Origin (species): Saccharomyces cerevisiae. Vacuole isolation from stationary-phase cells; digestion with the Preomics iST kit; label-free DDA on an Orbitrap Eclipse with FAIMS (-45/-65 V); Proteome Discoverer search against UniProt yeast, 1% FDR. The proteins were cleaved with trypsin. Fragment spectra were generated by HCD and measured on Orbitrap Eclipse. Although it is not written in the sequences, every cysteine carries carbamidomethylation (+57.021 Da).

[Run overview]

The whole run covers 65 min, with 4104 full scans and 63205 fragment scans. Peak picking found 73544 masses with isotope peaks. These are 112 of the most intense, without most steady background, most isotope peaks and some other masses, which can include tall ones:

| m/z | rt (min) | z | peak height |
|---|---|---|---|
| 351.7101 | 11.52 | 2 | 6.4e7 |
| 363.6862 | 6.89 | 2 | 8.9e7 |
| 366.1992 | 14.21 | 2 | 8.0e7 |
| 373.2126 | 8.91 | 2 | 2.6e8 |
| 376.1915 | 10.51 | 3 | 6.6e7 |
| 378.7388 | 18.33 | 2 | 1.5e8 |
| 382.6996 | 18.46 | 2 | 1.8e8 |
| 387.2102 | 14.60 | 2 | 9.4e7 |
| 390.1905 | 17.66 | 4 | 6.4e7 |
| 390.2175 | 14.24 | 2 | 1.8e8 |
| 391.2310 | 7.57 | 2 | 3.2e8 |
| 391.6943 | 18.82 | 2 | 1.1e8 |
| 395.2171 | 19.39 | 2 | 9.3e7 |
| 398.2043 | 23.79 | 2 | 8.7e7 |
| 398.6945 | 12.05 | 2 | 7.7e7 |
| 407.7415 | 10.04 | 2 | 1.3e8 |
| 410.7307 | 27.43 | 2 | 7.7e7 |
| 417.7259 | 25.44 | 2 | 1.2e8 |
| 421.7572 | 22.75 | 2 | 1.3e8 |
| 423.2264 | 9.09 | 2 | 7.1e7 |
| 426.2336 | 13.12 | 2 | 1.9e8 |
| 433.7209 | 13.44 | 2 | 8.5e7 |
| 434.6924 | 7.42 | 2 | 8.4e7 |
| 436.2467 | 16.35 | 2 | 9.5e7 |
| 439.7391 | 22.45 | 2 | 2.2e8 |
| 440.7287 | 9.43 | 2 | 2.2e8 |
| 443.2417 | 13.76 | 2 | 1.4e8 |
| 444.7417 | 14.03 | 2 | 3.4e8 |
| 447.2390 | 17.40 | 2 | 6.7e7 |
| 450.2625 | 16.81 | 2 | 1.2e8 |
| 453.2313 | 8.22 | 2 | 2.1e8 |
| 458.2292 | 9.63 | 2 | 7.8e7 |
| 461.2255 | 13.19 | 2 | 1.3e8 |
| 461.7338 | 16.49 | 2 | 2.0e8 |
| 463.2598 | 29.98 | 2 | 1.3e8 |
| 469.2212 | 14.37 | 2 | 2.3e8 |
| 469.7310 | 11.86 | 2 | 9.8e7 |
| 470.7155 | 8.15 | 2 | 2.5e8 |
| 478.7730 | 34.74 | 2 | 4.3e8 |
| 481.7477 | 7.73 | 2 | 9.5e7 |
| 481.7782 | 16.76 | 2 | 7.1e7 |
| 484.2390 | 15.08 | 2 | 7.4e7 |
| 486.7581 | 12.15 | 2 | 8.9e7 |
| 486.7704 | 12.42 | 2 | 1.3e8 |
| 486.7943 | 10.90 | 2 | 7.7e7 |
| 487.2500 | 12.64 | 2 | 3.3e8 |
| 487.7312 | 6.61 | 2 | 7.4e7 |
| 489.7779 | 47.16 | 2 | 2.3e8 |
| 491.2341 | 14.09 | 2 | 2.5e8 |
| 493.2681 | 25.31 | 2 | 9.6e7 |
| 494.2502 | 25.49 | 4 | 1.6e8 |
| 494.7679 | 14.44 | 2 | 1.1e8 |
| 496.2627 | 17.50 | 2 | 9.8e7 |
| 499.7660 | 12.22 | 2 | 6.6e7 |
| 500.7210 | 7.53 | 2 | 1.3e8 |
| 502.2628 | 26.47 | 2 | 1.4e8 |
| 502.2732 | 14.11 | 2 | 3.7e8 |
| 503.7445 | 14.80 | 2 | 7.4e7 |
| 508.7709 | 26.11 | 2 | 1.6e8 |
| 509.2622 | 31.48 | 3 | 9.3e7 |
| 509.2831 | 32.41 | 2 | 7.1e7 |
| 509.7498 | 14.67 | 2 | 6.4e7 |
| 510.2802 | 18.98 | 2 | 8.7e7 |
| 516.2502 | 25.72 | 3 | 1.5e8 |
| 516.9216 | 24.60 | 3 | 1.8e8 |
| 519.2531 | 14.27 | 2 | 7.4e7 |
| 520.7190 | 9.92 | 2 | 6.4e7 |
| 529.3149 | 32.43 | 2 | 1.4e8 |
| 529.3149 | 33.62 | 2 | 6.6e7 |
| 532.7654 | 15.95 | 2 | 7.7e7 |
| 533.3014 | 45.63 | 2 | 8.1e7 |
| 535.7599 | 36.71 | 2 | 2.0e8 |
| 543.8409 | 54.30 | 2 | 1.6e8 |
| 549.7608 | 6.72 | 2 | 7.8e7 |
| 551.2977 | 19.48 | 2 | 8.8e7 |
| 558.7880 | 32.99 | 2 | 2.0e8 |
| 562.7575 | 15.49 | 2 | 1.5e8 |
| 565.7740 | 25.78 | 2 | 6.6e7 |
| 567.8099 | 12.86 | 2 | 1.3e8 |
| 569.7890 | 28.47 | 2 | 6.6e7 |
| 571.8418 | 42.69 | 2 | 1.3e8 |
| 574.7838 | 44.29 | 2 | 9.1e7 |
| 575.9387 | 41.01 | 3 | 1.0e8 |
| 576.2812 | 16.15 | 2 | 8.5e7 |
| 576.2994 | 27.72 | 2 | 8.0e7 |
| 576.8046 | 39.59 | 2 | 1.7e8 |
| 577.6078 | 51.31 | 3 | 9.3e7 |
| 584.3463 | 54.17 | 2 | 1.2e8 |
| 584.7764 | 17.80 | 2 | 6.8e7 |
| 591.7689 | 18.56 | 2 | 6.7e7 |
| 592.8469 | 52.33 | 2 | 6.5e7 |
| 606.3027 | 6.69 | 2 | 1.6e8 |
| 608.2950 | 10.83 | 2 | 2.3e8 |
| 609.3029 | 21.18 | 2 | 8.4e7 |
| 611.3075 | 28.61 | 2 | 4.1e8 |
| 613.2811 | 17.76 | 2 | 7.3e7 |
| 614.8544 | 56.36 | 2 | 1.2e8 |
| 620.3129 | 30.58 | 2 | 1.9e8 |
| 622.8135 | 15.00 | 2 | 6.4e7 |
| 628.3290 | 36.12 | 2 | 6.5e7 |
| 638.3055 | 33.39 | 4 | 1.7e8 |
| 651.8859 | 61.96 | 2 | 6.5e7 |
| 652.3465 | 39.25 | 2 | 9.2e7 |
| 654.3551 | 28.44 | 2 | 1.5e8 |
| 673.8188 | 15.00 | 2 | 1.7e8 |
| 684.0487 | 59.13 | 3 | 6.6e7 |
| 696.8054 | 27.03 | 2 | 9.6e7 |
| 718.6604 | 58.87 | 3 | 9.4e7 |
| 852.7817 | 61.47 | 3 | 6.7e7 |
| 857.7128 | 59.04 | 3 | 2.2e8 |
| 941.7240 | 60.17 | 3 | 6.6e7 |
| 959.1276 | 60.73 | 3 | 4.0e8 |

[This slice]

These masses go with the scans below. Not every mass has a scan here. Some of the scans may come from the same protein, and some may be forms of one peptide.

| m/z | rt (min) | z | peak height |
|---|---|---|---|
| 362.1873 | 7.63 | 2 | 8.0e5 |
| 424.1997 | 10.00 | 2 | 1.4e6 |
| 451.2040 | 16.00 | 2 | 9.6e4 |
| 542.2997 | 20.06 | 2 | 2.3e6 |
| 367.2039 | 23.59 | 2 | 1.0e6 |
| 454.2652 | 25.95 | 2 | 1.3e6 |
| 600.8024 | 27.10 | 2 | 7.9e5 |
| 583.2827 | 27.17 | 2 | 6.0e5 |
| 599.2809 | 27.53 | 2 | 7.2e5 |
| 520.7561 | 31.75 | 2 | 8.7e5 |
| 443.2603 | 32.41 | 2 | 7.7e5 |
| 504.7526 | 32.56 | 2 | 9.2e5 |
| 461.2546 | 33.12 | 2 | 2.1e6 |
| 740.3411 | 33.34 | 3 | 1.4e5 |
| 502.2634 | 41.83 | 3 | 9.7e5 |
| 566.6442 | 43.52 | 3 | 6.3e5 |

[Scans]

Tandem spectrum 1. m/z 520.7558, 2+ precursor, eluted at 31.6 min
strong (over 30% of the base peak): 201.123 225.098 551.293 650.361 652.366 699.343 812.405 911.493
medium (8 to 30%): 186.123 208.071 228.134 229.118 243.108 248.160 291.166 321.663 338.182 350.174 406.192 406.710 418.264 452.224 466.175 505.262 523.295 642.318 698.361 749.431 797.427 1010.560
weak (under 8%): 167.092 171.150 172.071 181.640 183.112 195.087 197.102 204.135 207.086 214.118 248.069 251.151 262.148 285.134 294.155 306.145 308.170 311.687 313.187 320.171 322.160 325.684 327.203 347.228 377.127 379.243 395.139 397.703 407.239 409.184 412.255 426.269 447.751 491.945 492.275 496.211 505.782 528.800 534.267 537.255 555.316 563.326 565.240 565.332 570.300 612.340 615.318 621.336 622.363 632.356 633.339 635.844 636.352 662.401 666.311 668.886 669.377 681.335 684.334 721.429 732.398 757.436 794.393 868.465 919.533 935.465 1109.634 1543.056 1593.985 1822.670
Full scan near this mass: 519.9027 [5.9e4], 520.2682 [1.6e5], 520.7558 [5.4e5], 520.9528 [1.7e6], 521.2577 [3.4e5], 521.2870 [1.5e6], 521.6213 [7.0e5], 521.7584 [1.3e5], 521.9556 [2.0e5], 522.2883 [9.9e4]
Assignments:
* 248.160 = y2
* 347.228 = y3
* 418.264 = y4
* 565.332 = y5
* 652.366 = y6
* 812.405 = y7
* 229.118 = b2
* 794.393 = y7-H2O
* 201.123 = a2
* 306.145 = internal-SFA
* 377.127 = internal-CSF-H2O
* 395.139 = internal-CSF
* 466.175 = internal-CSFA
Candidate: DICSFAVTK
Certainty: 0.99
Other possibilities: -
Likely also present: NGAVQTFFR/2 at m/z 520.27, with b2 172.071, b3 243.108, y4 570.300, y5 698.361, y6 797.427, y7 868.465

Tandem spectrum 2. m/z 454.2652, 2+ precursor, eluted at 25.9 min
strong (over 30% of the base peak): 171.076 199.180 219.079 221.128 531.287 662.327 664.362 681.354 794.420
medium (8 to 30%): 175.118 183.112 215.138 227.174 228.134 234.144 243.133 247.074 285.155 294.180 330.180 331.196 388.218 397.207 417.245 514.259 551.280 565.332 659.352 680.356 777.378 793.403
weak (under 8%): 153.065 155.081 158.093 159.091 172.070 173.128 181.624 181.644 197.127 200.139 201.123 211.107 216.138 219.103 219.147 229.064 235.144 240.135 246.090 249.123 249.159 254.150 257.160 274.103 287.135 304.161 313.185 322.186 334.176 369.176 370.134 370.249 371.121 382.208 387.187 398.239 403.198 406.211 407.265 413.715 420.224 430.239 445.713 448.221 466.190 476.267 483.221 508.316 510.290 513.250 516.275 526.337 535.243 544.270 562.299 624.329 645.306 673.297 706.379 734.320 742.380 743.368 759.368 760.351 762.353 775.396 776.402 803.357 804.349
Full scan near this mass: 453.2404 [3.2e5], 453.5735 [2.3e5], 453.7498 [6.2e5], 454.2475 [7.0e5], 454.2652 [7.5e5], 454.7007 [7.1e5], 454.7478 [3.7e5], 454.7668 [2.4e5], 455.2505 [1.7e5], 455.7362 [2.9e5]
Assignments:
* 234.144 = y2
* 397.207 = y3
* 510.290 = y4
* 624.329 = y5
* 681.354 = y6
* 227.174 = b2
* 398.239 = b4
* 199.180 = a2
Candidate: ILGNLYSK
Certainty: 0.98
Other possibilities: -

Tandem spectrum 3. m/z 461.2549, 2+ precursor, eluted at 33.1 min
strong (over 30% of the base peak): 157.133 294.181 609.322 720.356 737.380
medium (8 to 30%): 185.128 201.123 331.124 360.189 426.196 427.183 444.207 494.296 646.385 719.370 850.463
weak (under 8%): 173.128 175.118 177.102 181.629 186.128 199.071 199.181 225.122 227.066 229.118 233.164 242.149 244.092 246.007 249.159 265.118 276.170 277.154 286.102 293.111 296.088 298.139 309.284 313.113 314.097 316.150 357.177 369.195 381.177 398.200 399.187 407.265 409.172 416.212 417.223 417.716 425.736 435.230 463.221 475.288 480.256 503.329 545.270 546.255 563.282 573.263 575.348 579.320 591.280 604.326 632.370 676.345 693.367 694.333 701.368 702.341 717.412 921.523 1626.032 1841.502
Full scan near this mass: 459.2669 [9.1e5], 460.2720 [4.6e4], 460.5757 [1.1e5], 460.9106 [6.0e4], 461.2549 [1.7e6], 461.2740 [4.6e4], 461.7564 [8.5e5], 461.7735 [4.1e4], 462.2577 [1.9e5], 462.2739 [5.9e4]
Assignments:
* 294.181 = y2
* 407.265 = y3
* 494.296 = y4
* 609.322 = y5
* 737.380 = y6
* 369.195 = y6++
* 850.463 = y7
* 425.736 = y7++
* 185.128 = b2
* 276.170 = y2-H2O
* 277.154 = y2-NH3
* 719.370 = y6-H2O
* 720.356 = y6-NH3
* 360.189 = y6-H2O++
* 417.223 = y7-NH3++
* 157.133 = a2
* 173.128 = internal-SL-CO
* 201.123 = internal-SL
* 242.149 = internal-LQ
* 244.092 = internal-QD
* 298.139 = internal-DSL-H2O
* 313.113 = internal-QDS-H2O
* 316.150 = internal-DSL
* 331.124 = internal-QDS
* 357.177 = internal-LQD
* 444.207 = internal-LQDS
* 463.221 = internal-DSLF
Candidate: ALQDSLFK
Certainty: 0.99
Other possibilities: -

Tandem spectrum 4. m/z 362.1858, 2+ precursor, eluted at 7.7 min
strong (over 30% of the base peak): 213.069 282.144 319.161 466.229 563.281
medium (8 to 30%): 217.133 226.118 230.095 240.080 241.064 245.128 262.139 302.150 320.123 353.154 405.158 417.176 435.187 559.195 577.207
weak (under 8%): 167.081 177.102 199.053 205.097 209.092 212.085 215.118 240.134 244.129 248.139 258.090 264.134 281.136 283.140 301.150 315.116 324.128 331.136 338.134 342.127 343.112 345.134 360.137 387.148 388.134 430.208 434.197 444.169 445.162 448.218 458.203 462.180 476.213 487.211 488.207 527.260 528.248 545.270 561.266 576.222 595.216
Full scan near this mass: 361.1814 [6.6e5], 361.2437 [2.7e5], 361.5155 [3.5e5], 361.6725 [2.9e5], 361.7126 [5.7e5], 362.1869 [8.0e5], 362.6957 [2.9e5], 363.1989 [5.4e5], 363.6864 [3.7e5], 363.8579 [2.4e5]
Assignments:
* 244.129 = y3-NH3
Candidate: VTDFGGK
Certainty: 0.60
Other possibilities: something unlisted (confidence 0.40)

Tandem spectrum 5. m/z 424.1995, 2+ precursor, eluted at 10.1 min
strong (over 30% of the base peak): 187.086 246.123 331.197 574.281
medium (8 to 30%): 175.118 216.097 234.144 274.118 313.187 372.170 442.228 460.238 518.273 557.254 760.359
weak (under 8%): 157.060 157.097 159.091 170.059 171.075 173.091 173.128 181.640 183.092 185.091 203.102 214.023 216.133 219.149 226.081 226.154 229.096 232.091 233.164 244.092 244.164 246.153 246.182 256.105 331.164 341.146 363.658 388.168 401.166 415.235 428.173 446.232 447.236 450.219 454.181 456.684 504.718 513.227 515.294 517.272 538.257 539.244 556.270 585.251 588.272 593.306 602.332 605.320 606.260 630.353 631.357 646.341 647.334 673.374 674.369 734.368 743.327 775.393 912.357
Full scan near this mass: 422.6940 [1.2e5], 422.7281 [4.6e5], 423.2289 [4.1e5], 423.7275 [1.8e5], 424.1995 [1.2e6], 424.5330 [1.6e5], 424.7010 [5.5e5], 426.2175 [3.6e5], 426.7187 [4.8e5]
Assignments:
* 234.144 = y2
* 331.197 = y3
* 460.238 = y4
* 574.281 = y5
* 760.359 = y6
* 274.118 = b2
* 216.133 = y2-H2O
* 313.187 = y3-H2O
* 442.228 = y4-H2O
* 556.270 = y5-H2O
* 557.254 = y5-NH3
* 743.327 = y6-NH3
* 372.170 = y6-NH3++
* 256.105 = b2-H2O
* 246.123 = a2
* 157.097 = internal-PS-CO
* 185.091 = internal-PS
* 216.097 = internal-NE-CO
* 226.081 = internal-NE-H2O
* 244.092 = internal-NE
* 341.146 = internal-NEP
* 428.173 = internal-NEPS
* 159.091 = imm(W)
Candidate: SWNEPSK
Certainty: 0.99
Other possibilities: -

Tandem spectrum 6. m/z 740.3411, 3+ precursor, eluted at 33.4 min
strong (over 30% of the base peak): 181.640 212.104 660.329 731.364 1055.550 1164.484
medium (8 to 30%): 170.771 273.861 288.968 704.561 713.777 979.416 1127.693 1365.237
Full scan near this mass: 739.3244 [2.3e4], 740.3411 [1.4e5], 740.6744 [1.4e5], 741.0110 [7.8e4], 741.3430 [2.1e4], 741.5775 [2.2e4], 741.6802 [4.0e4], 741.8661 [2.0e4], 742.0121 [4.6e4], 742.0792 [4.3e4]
Assignments:
* 660.329 = y6
* 731.364 = y7
* 1055.550 = y10
* 1164.484 = b10
* 212.104 = internal-PN
Candidate: DYHYTNQGGQPNIAGIDEAR
Certainty: 0.60
Other possibilities: something unlisted (confidence 0.40)

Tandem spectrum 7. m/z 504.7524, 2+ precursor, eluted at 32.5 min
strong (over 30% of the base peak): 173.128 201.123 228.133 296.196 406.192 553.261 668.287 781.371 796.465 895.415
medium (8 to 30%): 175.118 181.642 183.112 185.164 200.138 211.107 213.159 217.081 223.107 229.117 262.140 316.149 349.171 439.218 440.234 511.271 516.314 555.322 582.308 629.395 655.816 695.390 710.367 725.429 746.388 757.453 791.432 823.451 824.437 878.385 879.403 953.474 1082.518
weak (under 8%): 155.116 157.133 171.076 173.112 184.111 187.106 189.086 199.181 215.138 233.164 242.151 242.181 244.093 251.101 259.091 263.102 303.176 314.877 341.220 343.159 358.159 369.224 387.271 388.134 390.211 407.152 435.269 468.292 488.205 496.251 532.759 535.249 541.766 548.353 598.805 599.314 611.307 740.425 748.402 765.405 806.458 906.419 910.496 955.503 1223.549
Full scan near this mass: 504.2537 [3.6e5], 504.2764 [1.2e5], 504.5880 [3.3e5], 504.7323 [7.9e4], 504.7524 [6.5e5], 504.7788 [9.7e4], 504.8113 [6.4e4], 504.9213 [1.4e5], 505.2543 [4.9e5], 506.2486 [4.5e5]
Assignments:
* 262.140 = y2
* 349.171 = y3
* 406.192 = y4
* 553.261 = y5
* 668.287 = y6
* 781.371 = y7
* 895.415 = y8
* 228.133 = b2
* 341.220 = b3
* 535.249 = y5-H2O
* 878.385 = y8-NH3
* 211.107 = b2-NH3
* 439.218 = b4-NH3
* 200.138 = a2
* 343.159 = internal-NID
* 407.152 = internal-DFGS
Candidate: LNIDFGSDK
Certainty: 0.99
Other possibilities: -

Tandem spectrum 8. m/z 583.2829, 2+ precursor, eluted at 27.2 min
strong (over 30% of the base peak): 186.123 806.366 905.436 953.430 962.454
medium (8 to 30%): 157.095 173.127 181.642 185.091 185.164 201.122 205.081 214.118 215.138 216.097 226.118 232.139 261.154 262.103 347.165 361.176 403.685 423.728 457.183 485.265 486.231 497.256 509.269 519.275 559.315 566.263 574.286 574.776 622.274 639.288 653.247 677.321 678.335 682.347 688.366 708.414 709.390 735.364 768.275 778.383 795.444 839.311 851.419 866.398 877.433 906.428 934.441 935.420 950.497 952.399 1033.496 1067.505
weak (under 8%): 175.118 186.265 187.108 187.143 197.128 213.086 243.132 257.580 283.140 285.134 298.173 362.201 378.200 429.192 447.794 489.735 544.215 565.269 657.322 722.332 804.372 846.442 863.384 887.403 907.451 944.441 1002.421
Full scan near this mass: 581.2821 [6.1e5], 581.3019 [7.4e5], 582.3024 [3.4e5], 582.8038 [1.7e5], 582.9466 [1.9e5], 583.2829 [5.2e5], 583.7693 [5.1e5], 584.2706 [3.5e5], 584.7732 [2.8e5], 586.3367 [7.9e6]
Assignments:
* 261.154 = y2
* 362.201 = y3
* 509.269 = y4
* 709.390 = y6
* 846.442 = y7
* 423.728 = y7++
* 497.256 = y8++
* 457.183 = b4
* 544.215 = b5
* 804.372 = b7
* 639.288 = b6-H2O
* 887.403 = b8-H2O
* 1002.421 = b9-NH3
* 574.286 = p-H2O++
* 574.776 = p-NH3++
Candidate: GDFHSIFTNK
Certainty: 0.90
Other possibilities: -
Likely also present: SQVYEIVDGR/2 at m/z 583.29, with y1 175.118, b2 216.097, y2 232.139, y3 347.165, y5 559.315, y6 688.366, y7 851.419, y8 950.497

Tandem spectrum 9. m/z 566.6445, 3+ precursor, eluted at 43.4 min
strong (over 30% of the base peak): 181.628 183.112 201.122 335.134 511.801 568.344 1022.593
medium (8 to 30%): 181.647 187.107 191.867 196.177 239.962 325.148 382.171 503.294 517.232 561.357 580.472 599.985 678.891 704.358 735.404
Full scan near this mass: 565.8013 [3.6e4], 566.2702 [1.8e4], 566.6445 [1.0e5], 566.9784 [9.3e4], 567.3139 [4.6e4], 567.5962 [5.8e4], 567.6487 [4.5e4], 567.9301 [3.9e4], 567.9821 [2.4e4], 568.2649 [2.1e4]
Assignments:
* 561.357 = y5
* 1022.593 = y9
* 511.801 = y9++
* 568.344 = y10++
* 735.404 = y13++
* 325.148 = b3-H2O
* 382.171 = b4-H2O
* 201.122 = a2
* 335.134 = internal-NGY
Candidate: EVNGYIPNHLISLTK
Certainty: 0.90
Other possibilities: -

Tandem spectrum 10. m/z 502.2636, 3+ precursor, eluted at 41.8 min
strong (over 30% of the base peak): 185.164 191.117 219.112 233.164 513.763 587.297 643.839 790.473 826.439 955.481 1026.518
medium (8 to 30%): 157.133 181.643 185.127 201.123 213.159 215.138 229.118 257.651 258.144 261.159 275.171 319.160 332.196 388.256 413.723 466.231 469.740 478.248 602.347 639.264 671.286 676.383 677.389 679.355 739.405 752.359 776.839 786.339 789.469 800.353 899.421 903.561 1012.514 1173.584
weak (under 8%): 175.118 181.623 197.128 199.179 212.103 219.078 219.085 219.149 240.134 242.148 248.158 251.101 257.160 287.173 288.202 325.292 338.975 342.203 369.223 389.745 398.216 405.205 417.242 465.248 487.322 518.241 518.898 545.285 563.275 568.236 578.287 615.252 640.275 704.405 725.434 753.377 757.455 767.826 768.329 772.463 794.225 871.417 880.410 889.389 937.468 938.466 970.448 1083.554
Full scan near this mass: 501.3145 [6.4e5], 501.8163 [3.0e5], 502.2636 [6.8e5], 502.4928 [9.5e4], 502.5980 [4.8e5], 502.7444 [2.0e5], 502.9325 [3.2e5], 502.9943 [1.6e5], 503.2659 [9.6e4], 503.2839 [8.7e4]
Assignments:
* 275.171 = y2
* 388.256 = y3
* 487.322 = y4
* 602.347 = y5
* 739.405 = y6
* 826.439 = y7
* 413.723 = y7++
* 955.481 = y8
* 478.248 = y8++
* 1026.518 = y9
* 513.763 = y9++
* 1173.584 = y10
* 587.297 = y10++
* 643.839 = y11++
* 219.112 = b2
* 332.196 = b3
* 257.160 = y2-H2O
* 258.144 = y2-NH3
* 937.468 = y8-H2O
* 578.287 = y10-H2O++
* 191.117 = a2
* 157.133 = internal-AL-CO
* 185.127 = internal-AL
* 185.164 = internal-VL-CO
* 213.159 = internal-VL
* 233.164 = internal-LF-CO
* 242.148 = internal-LQ
* 261.159 = internal-LF
Candidate: FALFAESHDVLQK
Certainty: 0.99
Other possibilities: -

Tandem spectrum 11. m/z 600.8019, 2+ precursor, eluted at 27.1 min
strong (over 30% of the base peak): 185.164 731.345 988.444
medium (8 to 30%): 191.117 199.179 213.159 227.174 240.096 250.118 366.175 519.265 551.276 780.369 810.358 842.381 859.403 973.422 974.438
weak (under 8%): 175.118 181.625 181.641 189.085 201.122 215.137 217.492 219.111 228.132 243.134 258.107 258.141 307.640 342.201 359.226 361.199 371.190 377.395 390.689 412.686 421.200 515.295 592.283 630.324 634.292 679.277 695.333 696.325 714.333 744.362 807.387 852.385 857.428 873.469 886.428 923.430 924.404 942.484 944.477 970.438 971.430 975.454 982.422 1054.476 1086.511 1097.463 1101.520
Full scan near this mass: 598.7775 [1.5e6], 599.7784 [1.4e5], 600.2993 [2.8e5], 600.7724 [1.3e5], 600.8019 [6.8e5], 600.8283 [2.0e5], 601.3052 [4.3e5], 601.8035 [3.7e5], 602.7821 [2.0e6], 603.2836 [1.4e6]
Assignments:
* 175.118 = y1
* 361.199 = y2
* 519.265 = y4
* 634.292 = y5
* 731.345 = y6
* 366.175 = y6++
* 859.403 = y7
* 988.444 = y8
* 1101.520 = y9
* 213.159 = b2
* 342.201 = b3
* 842.381 = y7-NH3
* 421.200 = y7-H2O++
* 970.438 = y8-H2O
* 185.164 = a2
* 592.283 = p-NH3++
* 215.137 = internal-LE-CO
* 240.096 = internal-EQ-H2O
* 243.134 = internal-LE
* 258.107 = internal-EQ
* 371.190 = internal-LEQ
Candidate: VLEQPDGTWR
Certainty: 0.99
Other possibilities: -

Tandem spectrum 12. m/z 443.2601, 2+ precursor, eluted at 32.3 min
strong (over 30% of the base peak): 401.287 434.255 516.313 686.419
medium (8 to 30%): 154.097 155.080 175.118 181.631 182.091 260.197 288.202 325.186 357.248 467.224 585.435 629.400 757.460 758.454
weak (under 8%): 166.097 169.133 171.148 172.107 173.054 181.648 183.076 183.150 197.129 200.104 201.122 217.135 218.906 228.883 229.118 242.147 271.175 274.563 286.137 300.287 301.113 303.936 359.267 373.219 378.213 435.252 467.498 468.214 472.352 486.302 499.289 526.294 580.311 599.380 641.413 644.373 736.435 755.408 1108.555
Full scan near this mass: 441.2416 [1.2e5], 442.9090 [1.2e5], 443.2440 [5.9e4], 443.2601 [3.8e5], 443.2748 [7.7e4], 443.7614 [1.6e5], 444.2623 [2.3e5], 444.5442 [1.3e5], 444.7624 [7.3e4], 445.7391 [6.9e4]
Assignments:
* 175.118 = y1
* 288.202 = y2
* 401.287 = y3
* 516.313 = y4
* 629.400 = y5
* 686.419 = y6
* 757.460 = y7
* 200.104 = b2
* 271.175 = y2-NH3
* 499.289 = y4-NH3
* 182.091 = b2-H2O
* 183.076 = b2-NH3
* 467.224 = b5-H2O
* 468.214 = b5-NH3
* 580.311 = b6-H2O
* 172.107 = a2
* 434.255 = p-H2O++
* 201.122 = internal-ID-CO
* 229.118 = internal-ID
Candidate: QAGIDLLR
Certainty: 0.99
Other possibilities: -
Likely also present: DGQIIVLK/2 at m/z 443.27, with b2 173.054, y2 260.197, b3 301.113, y3 359.267, y4 472.352, y5 585.435

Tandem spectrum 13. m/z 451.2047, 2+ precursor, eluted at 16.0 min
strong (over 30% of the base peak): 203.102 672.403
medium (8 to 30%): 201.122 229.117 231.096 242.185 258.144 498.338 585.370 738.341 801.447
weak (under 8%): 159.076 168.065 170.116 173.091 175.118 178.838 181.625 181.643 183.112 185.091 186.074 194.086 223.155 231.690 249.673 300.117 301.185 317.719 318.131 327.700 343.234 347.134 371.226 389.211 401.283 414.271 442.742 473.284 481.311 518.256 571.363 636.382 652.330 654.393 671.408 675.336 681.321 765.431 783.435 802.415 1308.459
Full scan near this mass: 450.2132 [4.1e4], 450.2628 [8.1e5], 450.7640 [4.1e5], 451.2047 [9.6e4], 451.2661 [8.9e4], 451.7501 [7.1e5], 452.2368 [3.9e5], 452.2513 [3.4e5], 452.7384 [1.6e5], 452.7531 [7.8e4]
Assignments:
* 175.118 = y1
* 389.211 = y3
* 518.256 = y4
* 681.321 = y5
* 738.341 = y6
Candidate: YGYEVDR
Certainty: 0.90
Other possibilities: -

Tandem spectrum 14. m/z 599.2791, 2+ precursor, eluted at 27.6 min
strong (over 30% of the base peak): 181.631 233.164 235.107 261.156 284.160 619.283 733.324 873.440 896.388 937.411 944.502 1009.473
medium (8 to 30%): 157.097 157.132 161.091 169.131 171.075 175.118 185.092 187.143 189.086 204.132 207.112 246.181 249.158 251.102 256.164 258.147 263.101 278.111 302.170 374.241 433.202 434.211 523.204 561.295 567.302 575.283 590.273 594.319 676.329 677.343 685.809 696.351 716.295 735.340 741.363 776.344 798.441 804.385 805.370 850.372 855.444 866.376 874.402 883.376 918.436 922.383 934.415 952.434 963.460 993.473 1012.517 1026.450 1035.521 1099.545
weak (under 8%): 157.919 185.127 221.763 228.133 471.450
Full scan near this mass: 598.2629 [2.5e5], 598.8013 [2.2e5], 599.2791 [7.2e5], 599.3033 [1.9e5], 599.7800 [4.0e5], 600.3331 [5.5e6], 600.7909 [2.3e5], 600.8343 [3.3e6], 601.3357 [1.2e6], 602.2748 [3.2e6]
Assignments:
* 261.156 = y2
* 433.202 = y4
* 619.283 = y5
* 733.324 = y6
* 896.388 = y7
* 1009.473 = y8
* 189.086 = b2
* 302.170 = b3
* 937.411 = b8
* 716.295 = y6-NH3
* 171.075 = b2-H2O
* 284.160 = b3-H2O
* 161.091 = a2
* 590.273 = p-H2O++
Candidate: STIYNWGDNK
Certainty: 0.99
Other possibilities: -

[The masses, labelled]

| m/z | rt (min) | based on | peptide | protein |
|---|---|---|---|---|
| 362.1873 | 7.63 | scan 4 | VTDFGGK (uncertain) | RFA1, if the peptide is right |
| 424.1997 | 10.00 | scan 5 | SWNEPSK | NUP188 |
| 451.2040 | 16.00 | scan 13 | YGYEVDR | MYO4 |
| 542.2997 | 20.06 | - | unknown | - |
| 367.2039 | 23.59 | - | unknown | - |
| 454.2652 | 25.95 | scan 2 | ILGNLYSK | NUP188 |
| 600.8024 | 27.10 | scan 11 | VLEQPDGTWR | RFA1 |
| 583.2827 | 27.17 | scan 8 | GDFHSIFTNK | RFA1 |
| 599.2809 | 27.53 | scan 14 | STIYNWGDNK | NUP188 |
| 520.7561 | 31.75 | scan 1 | DICSFAVTK | NUP188 |
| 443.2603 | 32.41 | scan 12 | QAGIDLLR | DET1 |
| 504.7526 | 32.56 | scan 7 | LNIDFGSDK | NUP188 |
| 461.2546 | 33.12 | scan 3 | ALQDSLFK | NUP188 |
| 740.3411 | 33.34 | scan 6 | DYHYTNQGGQPNIAGIDEAR (uncertain) | MYO4, if the peptide is right |
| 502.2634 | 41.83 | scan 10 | FALFAESHDVLQK | NUP188 |
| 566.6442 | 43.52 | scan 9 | EVNGYIPNHLISLTK | DET1 |

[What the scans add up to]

- Scans 1, 2, 3, 5, 7, 10 and 14: 7 peptides of Nucleoporin NUP188 (NUP188, P52593). These scans cover residues 349-361, 459-467, 839-846, 1172-1178, 1236-1244, 1531-1540 and 1646-1653 of its 1655 residues.
- Scans 8 and 11: 2 peptides of Replication factor A protein 1 (RFA1, P22336). These scans cover residues 9-18 and 495-504 of its 621 residues. Scan 4 may belong here too.
- Scans 9 and 12: 2 peptides of Broad-range acid phosphatase DET1 (DET1, Q99288). These scans cover residues 42-56 and 64-71 of its 334 residues.